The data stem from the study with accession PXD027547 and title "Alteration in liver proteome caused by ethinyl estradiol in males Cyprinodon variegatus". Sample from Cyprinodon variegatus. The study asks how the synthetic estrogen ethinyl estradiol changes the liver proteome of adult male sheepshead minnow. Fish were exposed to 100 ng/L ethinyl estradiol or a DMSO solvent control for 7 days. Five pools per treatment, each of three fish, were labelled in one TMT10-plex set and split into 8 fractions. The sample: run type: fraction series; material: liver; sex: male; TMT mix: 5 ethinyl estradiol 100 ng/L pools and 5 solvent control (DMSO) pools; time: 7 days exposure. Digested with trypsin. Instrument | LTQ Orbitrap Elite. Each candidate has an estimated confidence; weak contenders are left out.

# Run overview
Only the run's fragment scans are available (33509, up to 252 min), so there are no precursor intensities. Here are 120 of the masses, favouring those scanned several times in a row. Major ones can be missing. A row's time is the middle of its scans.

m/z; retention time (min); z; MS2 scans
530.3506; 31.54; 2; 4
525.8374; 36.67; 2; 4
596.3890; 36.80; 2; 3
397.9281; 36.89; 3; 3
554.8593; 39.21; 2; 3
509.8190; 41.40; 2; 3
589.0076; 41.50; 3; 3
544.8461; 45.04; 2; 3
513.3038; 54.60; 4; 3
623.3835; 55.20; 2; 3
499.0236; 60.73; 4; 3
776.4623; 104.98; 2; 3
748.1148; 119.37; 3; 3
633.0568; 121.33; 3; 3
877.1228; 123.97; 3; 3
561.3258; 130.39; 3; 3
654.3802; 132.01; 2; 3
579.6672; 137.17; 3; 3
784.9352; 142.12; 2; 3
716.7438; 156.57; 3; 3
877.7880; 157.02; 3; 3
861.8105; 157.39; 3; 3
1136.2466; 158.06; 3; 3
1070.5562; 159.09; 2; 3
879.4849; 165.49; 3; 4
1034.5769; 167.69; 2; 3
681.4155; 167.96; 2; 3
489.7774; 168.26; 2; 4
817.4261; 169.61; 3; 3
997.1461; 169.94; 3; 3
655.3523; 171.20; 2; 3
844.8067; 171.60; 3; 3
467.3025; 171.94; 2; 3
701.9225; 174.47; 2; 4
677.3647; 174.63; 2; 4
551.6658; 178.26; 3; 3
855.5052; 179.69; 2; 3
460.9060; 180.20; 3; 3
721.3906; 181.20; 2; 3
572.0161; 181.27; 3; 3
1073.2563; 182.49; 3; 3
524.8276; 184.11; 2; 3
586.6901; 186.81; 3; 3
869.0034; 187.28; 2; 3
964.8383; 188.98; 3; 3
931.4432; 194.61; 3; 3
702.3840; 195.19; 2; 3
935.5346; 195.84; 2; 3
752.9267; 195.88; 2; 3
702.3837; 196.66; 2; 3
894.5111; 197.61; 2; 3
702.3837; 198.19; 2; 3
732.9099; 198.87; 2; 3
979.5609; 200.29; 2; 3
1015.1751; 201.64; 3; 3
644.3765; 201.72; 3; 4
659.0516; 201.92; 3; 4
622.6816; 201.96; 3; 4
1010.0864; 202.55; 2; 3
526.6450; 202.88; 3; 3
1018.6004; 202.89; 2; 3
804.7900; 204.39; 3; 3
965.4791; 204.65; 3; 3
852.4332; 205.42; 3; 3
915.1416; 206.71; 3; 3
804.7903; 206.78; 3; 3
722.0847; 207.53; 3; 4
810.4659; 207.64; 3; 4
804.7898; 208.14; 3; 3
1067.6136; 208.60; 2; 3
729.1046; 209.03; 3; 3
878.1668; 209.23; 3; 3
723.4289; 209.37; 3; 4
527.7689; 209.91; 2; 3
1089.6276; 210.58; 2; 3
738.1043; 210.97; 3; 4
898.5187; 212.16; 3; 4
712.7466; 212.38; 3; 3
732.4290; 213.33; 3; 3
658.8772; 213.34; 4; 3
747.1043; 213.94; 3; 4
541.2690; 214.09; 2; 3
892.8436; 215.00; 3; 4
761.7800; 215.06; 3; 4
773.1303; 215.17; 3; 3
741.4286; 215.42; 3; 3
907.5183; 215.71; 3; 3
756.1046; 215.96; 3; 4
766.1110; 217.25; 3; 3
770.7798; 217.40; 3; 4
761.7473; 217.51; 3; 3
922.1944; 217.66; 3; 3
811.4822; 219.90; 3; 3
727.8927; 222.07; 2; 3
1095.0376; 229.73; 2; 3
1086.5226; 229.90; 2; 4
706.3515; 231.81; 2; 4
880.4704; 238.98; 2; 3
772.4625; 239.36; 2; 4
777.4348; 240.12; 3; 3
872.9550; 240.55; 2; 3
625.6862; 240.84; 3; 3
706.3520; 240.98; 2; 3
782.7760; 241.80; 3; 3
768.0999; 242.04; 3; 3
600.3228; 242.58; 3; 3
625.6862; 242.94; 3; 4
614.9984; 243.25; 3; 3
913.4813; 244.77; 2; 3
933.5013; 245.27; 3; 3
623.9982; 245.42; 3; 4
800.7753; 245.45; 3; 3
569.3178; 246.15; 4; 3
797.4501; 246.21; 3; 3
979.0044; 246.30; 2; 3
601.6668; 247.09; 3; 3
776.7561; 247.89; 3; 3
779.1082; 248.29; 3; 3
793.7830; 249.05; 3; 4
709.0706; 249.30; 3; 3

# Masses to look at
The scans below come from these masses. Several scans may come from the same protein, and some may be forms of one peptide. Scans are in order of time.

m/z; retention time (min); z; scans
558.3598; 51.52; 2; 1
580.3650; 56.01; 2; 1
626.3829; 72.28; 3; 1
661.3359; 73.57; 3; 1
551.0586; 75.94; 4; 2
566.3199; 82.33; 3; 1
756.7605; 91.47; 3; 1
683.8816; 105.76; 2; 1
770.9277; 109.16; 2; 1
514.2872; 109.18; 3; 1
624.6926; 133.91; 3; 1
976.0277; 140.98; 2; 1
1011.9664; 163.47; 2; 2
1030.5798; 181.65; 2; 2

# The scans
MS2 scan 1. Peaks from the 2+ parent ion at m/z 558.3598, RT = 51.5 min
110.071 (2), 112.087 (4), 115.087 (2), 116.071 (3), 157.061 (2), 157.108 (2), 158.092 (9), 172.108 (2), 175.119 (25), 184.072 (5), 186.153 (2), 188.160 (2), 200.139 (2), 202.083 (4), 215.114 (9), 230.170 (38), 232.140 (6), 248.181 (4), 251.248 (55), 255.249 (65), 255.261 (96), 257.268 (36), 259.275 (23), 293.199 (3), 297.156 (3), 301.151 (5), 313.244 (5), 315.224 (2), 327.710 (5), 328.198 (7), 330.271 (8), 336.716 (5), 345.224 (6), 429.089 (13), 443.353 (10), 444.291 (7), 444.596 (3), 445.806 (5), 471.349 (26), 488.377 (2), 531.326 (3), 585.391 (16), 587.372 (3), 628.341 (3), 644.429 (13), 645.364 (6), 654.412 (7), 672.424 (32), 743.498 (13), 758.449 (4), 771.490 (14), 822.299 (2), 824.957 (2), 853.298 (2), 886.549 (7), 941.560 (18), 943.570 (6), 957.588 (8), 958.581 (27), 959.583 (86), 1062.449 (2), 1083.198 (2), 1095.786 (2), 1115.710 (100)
Candidates, best first:
  K[TMT6plex]LNSVLGR (confidence 90%)
  [TMT6plex]-KLNSVLGR (confidence 5%)
The doubt is over which residue is modified.
Protein: Acyl-coenzyme A oxidase (A0A3Q2D1G6)
Matched peaks, assuming the first: y1 175.119; y2 232.140; y3 345.224; y4 444.291; y5 531.326; y6 645.364; y7 758.449; b2 471.349; b3 585.391; b4 672.424; b4++ 336.716; b5 771.490; y1-H2O 157.108; y1-NH3 158.092; y2-NH3 215.114; y3-NH3 328.198; y6-NH3 628.341; b4-H2O 654.412; b4-H2O++ 327.710; a1 330.271; a2 443.353; a4 644.429; a5 743.498; parent 1115.710; NSV internal 301.151; R-NH3 immonium 112.087; tag ion 230.170

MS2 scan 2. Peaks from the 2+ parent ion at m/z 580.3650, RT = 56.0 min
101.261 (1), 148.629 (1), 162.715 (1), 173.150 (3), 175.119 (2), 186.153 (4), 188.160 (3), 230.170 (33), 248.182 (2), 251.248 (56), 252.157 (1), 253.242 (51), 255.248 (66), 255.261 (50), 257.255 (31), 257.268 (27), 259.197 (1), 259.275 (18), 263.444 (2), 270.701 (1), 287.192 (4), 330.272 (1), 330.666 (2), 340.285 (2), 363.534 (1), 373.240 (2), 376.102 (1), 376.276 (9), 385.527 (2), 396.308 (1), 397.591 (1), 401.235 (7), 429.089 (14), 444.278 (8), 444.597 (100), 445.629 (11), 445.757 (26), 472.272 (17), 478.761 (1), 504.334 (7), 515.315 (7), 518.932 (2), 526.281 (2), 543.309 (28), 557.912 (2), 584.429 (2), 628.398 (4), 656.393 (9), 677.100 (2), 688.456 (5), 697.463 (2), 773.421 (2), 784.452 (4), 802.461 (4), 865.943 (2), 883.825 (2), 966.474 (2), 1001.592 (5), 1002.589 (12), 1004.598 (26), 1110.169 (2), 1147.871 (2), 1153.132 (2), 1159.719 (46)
Candidates, best first:
  [TMT6plex]-GNAAIQK[TMT6plex] (confidence 90%)
Protein: General vesicular transport factor p115 (A0A3Q2CT74)
Matched peaks: y1 376.276; y2 504.334; y4 688.456; b1 287.192; b2 401.235; b3 472.272; b4 543.309; b5 656.393; b6 784.452; b4-NH3 526.281; a1 259.197; a2 373.240; a3 444.278; a4 515.315; a5 628.398; parent 1159.719; tag ion 230.170

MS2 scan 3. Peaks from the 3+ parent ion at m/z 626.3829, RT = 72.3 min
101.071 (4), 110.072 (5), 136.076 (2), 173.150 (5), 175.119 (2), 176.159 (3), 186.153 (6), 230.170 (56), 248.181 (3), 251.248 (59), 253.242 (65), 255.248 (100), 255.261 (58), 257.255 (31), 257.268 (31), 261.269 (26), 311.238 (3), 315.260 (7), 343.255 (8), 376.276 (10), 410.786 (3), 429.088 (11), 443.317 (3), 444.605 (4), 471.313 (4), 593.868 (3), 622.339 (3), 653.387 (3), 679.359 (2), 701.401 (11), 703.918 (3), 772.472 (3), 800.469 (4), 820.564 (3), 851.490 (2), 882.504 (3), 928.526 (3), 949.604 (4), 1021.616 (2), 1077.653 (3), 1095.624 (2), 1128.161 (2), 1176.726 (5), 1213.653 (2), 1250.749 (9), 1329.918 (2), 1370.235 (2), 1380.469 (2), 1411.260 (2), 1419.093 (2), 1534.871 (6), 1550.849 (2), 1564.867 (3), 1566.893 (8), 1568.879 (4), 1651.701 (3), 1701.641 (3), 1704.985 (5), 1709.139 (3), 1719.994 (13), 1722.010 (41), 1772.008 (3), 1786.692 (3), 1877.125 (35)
Candidates, best first:
  [TMT6plex]-LQTEVQESK[TMT6plex]K[TMT6plex] (confidence 90%)
Protein: General vesicular transport factor p115 (A0A3Q2CT74)
Matched peaks: y1 376.276; y3 820.564; y3++ 410.786; y4 949.604; y5 1077.653; y6 1176.726; y7++ 653.387; y8++ 703.918; y9 1534.871; b1 343.255; b2 471.313; b4 701.401; b5 800.469; b6 928.526; a1 315.260; a2 443.317; a5 772.472; parent 1877.125; Q immonium 101.071; tag ion 230.170

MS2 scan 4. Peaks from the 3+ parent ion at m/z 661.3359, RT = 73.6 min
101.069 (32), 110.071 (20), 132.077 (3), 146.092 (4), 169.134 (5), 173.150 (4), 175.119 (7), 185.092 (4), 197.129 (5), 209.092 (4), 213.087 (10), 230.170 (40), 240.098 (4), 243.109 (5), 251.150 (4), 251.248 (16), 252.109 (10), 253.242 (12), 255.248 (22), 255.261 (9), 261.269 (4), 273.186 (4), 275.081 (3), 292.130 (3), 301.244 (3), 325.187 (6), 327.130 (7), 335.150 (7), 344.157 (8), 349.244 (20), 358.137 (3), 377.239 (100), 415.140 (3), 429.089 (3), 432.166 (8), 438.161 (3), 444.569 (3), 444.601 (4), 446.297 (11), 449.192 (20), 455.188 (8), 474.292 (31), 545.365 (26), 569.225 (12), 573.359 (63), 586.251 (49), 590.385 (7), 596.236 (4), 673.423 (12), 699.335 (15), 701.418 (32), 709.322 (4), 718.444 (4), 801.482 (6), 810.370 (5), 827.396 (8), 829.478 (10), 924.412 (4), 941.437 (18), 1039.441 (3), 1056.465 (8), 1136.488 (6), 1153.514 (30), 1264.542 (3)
Candidates, best first:
  [TMT6plex]-FPVQQPDNQIHNC[Carbamidomethyl]R (confidence 99%)
Protein: Mitochondrial amidoxime-reducing component 1-like (A0A3Q2DTL8)
Matched peaks: y1 175.119; y2 335.150; y3 449.192; y4 586.251; y5 699.335; y6 827.396; y7 941.437; y8 1056.465; y9 1153.514; b1 377.239; b2 474.292; b3 573.359; b4 701.418; b5 829.478; y3-NH3 432.166; y4-NH3 569.225; y6-NH3 810.370; y7-NH3 924.412; y8-NH3 1039.441; y9-NH3 1136.488; y10-NH3 1264.542; a1 349.244; a2 446.297; a3 545.365; a4 673.423; a5 801.482; PV-CO internal 169.134; PD-CO internal 185.092; PV internal 197.129; PD internal 213.087; NQ internal 243.109; IH internal 251.150; HN internal 252.109; NC[Carbamidomethyl] internal 275.081; PVQ internal 325.187; PDN internal 327.130; DNQ internal 358.137; QPDN internal 455.188; Q immonium 101.069; H immonium 110.071; tag ion 230.170

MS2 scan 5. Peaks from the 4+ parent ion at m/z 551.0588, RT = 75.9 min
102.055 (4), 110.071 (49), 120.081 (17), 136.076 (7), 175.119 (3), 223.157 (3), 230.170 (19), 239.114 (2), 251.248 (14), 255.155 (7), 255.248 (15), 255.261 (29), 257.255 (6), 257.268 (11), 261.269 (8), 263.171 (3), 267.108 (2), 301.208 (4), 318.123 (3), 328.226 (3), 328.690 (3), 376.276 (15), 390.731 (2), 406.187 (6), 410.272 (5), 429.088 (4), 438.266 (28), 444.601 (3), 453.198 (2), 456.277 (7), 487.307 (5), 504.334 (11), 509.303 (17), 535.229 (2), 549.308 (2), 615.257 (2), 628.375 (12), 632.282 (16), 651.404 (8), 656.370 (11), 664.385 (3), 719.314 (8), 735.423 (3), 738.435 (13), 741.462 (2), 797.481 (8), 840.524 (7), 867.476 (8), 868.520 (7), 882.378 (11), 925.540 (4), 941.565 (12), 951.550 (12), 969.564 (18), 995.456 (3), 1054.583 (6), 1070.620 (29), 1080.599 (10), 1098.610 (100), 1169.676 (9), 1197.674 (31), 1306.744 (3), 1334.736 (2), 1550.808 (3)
Candidates, best first:
  [TMT6plex]-RSPLNATEVHESFQK[TMT6plex] (confidence 99%)
Protein: Acyl-coenzyme A oxidase (A0A3Q2D1G6)
Matched peaks: y1 376.276; y2 504.334; y3 651.404; y4 738.435; y5 867.476; b5 797.481; b6 868.520; b7 969.564; b8 1098.610; b9 1197.674; b10 1334.736; b12 1550.808; y2-NH3 487.307; b2-NH3 456.277; b5-NH3++ 390.731; b7-H2O 951.550; b8-H2O 1080.599; a6 840.524; a8 1070.620; a9 1169.676; a10 1306.744; HE-CO internal 239.114; HE internal 267.108; E immonium 102.055; H immonium 110.071; F immonium 120.081; tag ion 230.170

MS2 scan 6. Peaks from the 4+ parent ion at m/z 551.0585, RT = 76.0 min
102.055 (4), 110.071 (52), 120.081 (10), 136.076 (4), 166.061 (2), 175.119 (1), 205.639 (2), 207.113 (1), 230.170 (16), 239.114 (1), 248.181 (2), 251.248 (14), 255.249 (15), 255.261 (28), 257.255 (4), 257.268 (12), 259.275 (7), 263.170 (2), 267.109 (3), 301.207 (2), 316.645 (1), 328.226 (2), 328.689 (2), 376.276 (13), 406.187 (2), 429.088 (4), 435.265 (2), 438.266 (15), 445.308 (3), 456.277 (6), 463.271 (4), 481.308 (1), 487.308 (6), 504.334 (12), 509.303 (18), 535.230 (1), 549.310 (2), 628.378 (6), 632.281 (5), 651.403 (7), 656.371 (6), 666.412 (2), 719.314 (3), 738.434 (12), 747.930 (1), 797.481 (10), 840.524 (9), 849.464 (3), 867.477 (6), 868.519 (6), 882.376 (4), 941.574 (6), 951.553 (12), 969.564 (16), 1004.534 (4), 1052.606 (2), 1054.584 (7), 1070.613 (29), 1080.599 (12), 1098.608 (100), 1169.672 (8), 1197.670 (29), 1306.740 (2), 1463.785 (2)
Same precursor as scan 5 and at about the same time. The peaks in common include scan 5's b7, b8, b9, y1, y2, y3, y4 and y5.
Candidates, best first:
  [TMT6plex]-RSPLNATEVHESFQK[TMT6plex] (confidence 99%)
Protein: Acyl-coenzyme A oxidase (A0A3Q2D1G6)
Matched peaks: y1 376.276; y2 504.334; y3 651.403; y4 738.434; y5 867.477; y6 1004.534; b5 797.481; b6 868.519; b7 969.564; b8 1098.608; b9 1197.670; b11 1463.785; y2-NH3 487.308; y5-H2O 849.464; b2-NH3 456.277; b4-NH3 666.412; b7-H2O 951.553; b8-H2O 1080.599; a2 445.308; a6 840.524; a7 941.574; a8 1070.613; HE-CO internal 239.114; HE internal 267.109; E immonium 102.055; H immonium 110.071; F immonium 120.081; tag ion 230.170

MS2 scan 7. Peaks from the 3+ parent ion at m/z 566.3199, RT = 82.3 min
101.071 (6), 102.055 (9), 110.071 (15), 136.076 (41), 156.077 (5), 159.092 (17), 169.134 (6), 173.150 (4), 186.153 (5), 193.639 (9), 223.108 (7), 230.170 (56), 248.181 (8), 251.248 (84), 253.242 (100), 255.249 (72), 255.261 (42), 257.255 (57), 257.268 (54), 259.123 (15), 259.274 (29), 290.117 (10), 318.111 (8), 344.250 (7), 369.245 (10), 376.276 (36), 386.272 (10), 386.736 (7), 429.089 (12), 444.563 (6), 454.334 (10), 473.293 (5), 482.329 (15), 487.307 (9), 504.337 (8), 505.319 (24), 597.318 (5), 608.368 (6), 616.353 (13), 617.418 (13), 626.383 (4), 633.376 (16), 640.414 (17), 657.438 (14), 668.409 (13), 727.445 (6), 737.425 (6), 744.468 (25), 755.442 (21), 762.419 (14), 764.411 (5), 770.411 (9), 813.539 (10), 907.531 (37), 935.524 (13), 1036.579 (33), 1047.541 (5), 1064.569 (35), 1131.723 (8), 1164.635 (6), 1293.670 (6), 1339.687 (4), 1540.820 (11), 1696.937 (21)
Candidates, best first:
  [TMT6plex]-RIWSYEQEK[TMT6plex] (confidence 99%)
Protein: Mitochondrial pyruvate carrier (A0A3Q2E8Q8)
Matched peaks: y1 376.276; y2 505.319; y3 633.376; y4 762.419; b1 386.272; b1++ 193.639; b4++ 386.736; b5 935.524; b6 1064.569; y2-H2O 487.307; y3-NH3 616.353; y8-H2O 1293.670; b2-NH3 482.329; b3-NH3 668.409; b4-NH3 755.442; b6-NH3 1047.541; a3 657.438; a5 907.531; a6 1036.579; parent 1696.937; Q immonium 101.071; E immonium 102.055; Y immonium 136.076; W immonium 159.092; tag ion 230.170

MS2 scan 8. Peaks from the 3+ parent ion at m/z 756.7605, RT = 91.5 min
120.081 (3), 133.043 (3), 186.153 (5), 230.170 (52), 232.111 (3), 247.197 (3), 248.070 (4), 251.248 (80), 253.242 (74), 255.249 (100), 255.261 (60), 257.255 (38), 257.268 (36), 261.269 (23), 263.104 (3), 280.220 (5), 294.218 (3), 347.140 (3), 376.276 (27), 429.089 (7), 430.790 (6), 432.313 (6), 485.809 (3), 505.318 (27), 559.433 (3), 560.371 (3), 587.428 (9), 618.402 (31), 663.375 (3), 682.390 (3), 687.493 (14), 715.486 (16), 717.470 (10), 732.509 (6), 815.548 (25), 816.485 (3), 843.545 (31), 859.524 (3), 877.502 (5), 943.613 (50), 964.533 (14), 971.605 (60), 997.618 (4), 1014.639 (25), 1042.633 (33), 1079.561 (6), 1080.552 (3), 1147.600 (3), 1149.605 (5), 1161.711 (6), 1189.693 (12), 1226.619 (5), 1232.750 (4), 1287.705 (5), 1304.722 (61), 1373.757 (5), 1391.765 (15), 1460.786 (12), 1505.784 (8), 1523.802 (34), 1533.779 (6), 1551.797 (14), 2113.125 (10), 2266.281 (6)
Candidates, best first:
  [TMT6plex]-K[TMT6plex]QQQAFDSC[Carbamidomethyl]VLEK[TMT6plex] (confidence 99%)
Protein: NADH dehydrogenase [ubiquinone] 1 alpha subcomplex subunit 8 (A0A3Q2CWZ3)
Matched peaks: y1 376.276; y2 505.318; y3 618.402; y4 717.470; y5 877.502; y6 964.533; y7 1079.561; y8 1226.619; b1 587.428; b1++ 294.218; b2 715.486; b3 843.545; b4 971.605; b5 1042.633; b8 1391.765; b9 1551.797; b7-NH3 1287.705; b8-H2O 1373.757; b9-H2O 1533.779; a1 559.433; a2 687.493; a3 815.548; a4 943.613; a5 1014.639; a9 1523.802; SC[Carbamidomethyl]V internal 347.140; F immonium 120.081; C(cam) immonium 133.043; tag ion 230.170

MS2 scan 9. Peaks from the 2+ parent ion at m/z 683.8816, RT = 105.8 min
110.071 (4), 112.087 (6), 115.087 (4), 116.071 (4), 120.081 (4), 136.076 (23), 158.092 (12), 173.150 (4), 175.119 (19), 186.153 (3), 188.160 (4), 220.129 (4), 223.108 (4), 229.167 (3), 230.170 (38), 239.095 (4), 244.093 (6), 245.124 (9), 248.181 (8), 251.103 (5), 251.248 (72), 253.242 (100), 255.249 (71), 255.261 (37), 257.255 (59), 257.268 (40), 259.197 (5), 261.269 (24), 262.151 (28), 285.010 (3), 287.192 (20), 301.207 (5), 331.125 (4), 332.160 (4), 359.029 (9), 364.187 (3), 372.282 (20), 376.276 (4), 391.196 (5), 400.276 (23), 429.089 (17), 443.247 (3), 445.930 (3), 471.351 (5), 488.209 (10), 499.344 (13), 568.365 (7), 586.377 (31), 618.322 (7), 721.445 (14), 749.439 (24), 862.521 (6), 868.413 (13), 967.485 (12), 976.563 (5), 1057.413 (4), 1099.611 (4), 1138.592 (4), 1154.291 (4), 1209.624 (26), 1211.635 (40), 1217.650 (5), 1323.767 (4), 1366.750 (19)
Candidates, best first:
  [TMT6plex]-GIVSYLNESR (confidence 99%)
Protein: Acyl-coenzyme A oxidase (A0A3Q2D1G6)
Matched peaks: y1 175.119; y2 262.151; y3 391.196; y5 618.322; y7 868.413; y8 967.485; b1 287.192; b2 400.276; b3 499.344; b4 586.377; b5 749.439; b6 862.521; b7 976.563; y1-NH3 158.092; y2-NH3 245.124; y4-NH3 488.209; b4-H2O 568.365; a1 259.197; a2 372.282; a3 471.351; a5 721.445; parent 1366.750; NES internal 331.125; SYL internal 364.187; R-NH3 immonium 112.087; Y immonium 136.076; tag ion 230.170

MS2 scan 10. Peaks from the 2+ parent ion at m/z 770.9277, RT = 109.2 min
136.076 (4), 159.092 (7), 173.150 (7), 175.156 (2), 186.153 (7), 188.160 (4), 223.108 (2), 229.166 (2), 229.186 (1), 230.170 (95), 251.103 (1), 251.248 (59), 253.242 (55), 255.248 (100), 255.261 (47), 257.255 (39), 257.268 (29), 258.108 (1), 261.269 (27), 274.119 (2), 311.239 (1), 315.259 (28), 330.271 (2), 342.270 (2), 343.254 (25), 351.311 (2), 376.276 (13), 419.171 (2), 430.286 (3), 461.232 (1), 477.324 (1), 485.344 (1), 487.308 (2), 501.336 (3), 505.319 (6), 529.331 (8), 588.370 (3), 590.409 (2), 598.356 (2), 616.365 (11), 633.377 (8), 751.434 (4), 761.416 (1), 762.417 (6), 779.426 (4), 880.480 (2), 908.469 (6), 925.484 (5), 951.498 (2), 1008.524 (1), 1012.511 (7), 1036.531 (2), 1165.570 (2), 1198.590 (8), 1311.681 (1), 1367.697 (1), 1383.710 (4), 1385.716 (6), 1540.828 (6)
Against scan 7, this peptide measures about 156.10 Da lighter. Shared peaks include scan 7's y1, y2, y3 and y4. Moved by the same mass: that scan's b5 to 779.426 (b4 here), b6 to 908.469 (b5 here).
Candidates, best first:
  [TMT6plex]-IWSYEQEK[TMT6plex] (confidence 99%)
Protein: Mitochondrial pyruvate carrier (A0A3Q2E8Q8)
Matched peaks: y1 376.276; y2 505.319; y3 633.377; y4 762.417; y5 925.484; y6 1012.511; y7 1198.590; b1 343.254; b2 529.331; b3 616.365; b4 779.426; b5 908.469; b6 1036.531; b7 1165.570; y2-H2O 487.308; b3-H2O 598.356; b4-H2O 761.416; a1 315.259; a2 501.336; a3 588.370; a4 751.434; a5 880.480; Y immonium 136.076; W immonium 159.092; tag ion 230.170

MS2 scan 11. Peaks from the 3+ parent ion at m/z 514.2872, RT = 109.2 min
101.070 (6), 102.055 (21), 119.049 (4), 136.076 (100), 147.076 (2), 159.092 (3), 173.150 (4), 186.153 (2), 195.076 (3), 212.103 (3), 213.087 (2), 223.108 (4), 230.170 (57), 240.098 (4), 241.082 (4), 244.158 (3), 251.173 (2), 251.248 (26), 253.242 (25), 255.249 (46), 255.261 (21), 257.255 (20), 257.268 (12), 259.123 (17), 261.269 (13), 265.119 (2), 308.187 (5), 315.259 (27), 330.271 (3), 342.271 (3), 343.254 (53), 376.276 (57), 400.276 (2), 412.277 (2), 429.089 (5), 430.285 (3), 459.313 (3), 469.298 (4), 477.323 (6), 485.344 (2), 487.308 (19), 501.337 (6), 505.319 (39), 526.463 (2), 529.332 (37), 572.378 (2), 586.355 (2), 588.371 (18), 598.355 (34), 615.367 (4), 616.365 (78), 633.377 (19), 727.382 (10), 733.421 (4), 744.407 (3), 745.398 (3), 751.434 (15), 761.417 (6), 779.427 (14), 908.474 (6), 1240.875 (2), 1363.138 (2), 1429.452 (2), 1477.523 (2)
Same neutral mass as scan 10, in a different charge state and at about the same time. Recurring here: scan 10's b1, b2, b3, b4, b5, y1, y2 and y3.
Candidates, best first:
  [TMT6plex]-IWSYEQEK[TMT6plex] (confidence 99%)
Protein: Mitochondrial pyruvate carrier (A0A3Q2E8Q8)
Matched peaks: y1 376.276; y2 505.319; y3 633.377; b1 343.254; b2 529.332; b3 616.365; b4 779.427; b5 908.474; y2-H2O 487.308; y2-H2O++ 244.158; y3-H2O 615.367; y3-H2O++ 308.187; y4-H2O 744.407; y4-NH3 745.398; b3-H2O 598.355; b4-H2O 761.417; a1 315.259; a2 501.337; a3 588.371; a4 751.434; Q immonium 101.070; E immonium 102.055; Y immonium 136.076; W immonium 159.092; tag ion 230.170

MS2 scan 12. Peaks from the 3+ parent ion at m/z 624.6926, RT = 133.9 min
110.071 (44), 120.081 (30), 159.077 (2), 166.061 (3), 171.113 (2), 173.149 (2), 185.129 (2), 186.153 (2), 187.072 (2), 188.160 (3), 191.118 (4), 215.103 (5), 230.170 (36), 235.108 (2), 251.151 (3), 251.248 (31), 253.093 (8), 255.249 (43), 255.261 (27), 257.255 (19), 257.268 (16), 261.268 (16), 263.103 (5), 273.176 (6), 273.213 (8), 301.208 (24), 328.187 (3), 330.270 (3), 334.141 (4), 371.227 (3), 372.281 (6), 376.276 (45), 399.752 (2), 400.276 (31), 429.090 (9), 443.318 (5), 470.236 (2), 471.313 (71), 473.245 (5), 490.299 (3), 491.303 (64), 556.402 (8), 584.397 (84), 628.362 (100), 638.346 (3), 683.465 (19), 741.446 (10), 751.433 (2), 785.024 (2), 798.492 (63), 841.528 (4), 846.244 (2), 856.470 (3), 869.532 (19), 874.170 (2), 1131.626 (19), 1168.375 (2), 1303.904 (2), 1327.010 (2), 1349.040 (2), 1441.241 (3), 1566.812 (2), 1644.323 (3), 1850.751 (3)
Candidates, best first:
  [TMT6plex]-AVALVDAFDIHDK[TMT6plex] (confidence 99%)
Protein: Acyl-coenzyme A oxidase (A0A3Q2D1G6)
Matched peaks: y1 376.276; y2 491.303; y3 628.362; y4 741.446; y4++ 371.227; y5 856.470; b1 301.208; b2 400.276; b3 471.313; b4 584.397; b5 683.465; b6 798.492; b7 869.532; b9 1131.626; a1 273.213; a2 372.281; a3 443.318; a4 556.402; DA-CO internal 159.077; VA internal 171.113; AL internal 185.129; DA internal 187.072; VD internal 215.103; FD-CO internal 235.108; IH internal 251.151; HD internal 253.093; FD internal 263.103; LVD internal 328.187; DAF internal 334.141; H immonium 110.071; F immonium 120.081; tag ion 230.170

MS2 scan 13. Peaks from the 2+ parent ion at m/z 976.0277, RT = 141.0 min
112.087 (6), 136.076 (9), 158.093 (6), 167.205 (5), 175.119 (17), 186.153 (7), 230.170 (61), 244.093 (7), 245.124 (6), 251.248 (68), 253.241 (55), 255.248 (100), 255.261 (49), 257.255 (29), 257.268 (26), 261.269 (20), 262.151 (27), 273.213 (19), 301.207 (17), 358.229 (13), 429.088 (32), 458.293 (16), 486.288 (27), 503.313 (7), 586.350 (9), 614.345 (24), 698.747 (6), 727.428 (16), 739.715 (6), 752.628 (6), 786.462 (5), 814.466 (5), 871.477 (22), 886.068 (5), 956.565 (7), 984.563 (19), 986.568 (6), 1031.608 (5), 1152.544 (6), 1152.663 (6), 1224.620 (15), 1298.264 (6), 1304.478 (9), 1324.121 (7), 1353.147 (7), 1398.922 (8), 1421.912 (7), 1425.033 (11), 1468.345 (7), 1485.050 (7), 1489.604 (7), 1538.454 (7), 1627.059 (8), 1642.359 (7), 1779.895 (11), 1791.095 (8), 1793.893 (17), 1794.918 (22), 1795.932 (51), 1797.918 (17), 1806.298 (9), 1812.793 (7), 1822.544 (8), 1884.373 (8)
Against scan 9, this peptide measures about 584.29 Da heavier. The peaks in common include scan 9's y1 and y2. Moved by the same mass: scan 9's b1 to 871.477 (b7 here), b2 to 984.563 (b8 here).
Candidates, best first:
  [TMT6plex]-AGQQLSGIVSYLNESR (confidence 99%)
Protein: Acyl-coenzyme A oxidase (A0A3Q2D1G6)
Matched peaks: y1 175.119; y2 262.151; y11 1224.620; b1 301.207; b2 358.229; b3 486.288; b4 614.345; b5 727.428; b6 814.466; b7 871.477; b8 984.563; y1-NH3 158.093; y2-NH3 245.124; b10-H2O 1152.663; a1 273.213; a3 458.293; a4 586.350; a6 786.462; R-NH3 immonium 112.087; Y immonium 136.076; tag ion 230.170

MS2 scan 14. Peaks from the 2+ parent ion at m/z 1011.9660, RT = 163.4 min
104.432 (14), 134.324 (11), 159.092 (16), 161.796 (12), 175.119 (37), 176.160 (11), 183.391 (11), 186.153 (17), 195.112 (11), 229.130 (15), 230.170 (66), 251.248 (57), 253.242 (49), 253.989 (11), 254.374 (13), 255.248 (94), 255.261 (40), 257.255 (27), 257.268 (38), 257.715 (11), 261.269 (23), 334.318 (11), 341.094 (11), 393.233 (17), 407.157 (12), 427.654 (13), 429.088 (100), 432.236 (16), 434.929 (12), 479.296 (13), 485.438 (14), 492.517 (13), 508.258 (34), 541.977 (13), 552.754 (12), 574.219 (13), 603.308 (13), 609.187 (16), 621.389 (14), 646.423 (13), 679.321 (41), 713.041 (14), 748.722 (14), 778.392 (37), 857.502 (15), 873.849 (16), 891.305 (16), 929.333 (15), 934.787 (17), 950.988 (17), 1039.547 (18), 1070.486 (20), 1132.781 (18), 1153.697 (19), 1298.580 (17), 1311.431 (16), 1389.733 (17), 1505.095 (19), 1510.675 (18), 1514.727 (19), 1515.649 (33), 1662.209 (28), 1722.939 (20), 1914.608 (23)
Candidates, best first:
  [TMT6plex]-YDGNVYENMFEWAR (confidence 99%)
Protein: Acyl-coenzyme A oxidase (A0A3Q2D1G6)
Matched peaks: y1 175.119; y3 432.236; y12 1515.649; b1 393.233; b2 508.258; b4 679.321; b5 778.392; b7 1070.486; y2-NH3 229.130; W immonium 159.092; tag ion 230.170

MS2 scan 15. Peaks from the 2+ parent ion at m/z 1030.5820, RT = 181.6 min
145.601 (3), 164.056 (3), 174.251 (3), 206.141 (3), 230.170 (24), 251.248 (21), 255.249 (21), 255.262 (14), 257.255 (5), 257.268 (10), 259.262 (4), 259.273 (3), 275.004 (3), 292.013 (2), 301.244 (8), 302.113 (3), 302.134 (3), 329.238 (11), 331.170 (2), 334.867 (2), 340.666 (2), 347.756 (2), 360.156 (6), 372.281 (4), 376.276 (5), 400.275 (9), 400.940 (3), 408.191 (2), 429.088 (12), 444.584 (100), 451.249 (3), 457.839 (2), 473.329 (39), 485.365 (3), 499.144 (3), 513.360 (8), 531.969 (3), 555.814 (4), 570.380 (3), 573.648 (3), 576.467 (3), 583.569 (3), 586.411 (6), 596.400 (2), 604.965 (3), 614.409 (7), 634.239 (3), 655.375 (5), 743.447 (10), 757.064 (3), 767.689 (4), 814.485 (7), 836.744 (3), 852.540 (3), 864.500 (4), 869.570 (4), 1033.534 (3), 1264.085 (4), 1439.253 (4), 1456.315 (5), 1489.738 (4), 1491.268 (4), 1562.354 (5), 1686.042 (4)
Candidates, best first:
  [TMT6plex]-VALTEAWDPFDIPK[TMT6plex] (confidence 99%)
Protein: Mammalian ependymin-related protein 1 (A0A3Q2CS84)
Matched peaks: y1 376.276; y2 473.329; y3 586.411; b1 329.238; b2 400.275; b3 513.360; b4 614.409; b5 743.447; b6 814.485; b4-H2O 596.400; a1 301.244; a2 372.281; a3 485.365; TEA internal 302.134; DPF internal 360.156; tag ion 230.170

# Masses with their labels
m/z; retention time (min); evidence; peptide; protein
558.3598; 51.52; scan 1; K[TMT6plex]LNSVLGR (site uncertain); Acyl-coenzyme A oxidase (A0A3Q2D1G6)
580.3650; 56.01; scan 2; [TMT6plex]-GNAAIQK[TMT6plex]; General vesicular transport factor p115 (A0A3Q2CT74)
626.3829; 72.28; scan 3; [TMT6plex]-LQTEVQESK[TMT6plex]K[TMT6plex]; General vesicular transport factor p115 (A0A3Q2CT74)
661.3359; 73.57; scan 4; [TMT6plex]-FPVQQPDNQIHNC[Carbamidomethyl]R; Mitochondrial amidoxime-reducing component 1-like (A0A3Q2DTL8)
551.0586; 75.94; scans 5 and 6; [TMT6plex]-RSPLNATEVHESFQK[TMT6plex]; Acyl-coenzyme A oxidase (A0A3Q2D1G6)
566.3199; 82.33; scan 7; [TMT6plex]-RIWSYEQEK[TMT6plex]; Mitochondrial pyruvate carrier (A0A3Q2E8Q8)
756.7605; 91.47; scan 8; [TMT6plex]-K[TMT6plex]QQQAFDSC[Carbamidomethyl]VLEK[TMT6plex]; NADH dehydrogenase [ubiquinone] 1 alpha subcomplex subunit 8 (A0A3Q2CWZ3)
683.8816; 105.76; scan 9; [TMT6plex]-GIVSYLNESR; Acyl-coenzyme A oxidase (A0A3Q2D1G6)
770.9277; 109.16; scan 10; [TMT6plex]-IWSYEQEK[TMT6plex]; Mitochondrial pyruvate carrier (A0A3Q2E8Q8)
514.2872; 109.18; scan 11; [TMT6plex]-IWSYEQEK[TMT6plex]; Mitochondrial pyruvate carrier (A0A3Q2E8Q8)
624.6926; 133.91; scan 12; [TMT6plex]-AVALVDAFDIHDK[TMT6plex]; Acyl-coenzyme A oxidase (A0A3Q2D1G6)
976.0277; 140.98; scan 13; [TMT6plex]-AGQQLSGIVSYLNESR; Acyl-coenzyme A oxidase (A0A3Q2D1G6)
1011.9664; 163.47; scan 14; [TMT6plex]-YDGNVYENMFEWAR; Acyl-coenzyme A oxidase (A0A3Q2D1G6)
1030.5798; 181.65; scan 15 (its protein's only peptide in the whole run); [TMT6plex]-VALTEAWDPFDIPK[TMT6plex]; Mammalian ependymin-related protein 1 (A0A3Q2CS84) (rests on one peptide)

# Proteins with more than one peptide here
- Scans 1, 5, 6, 9, 12, 13 and 14: 6 peptides of Acyl-coenzyme A oxidase (A0A3Q2D1G6). These scans cover residues 444-459 and 603-652 of its 661 residues.
- Scans 2 and 3: 2 peptides of General vesicular transport factor p115 (A0A3Q2CT74). These scans cover residues 200-206 and 887-896 of its 947 residues.
- Scans 7, 10 and 11: 2 peptides of Mitochondrial pyruvate carrier (A0A3Q2E8Q8). These scans cover residues 108-116 of its 126 residues.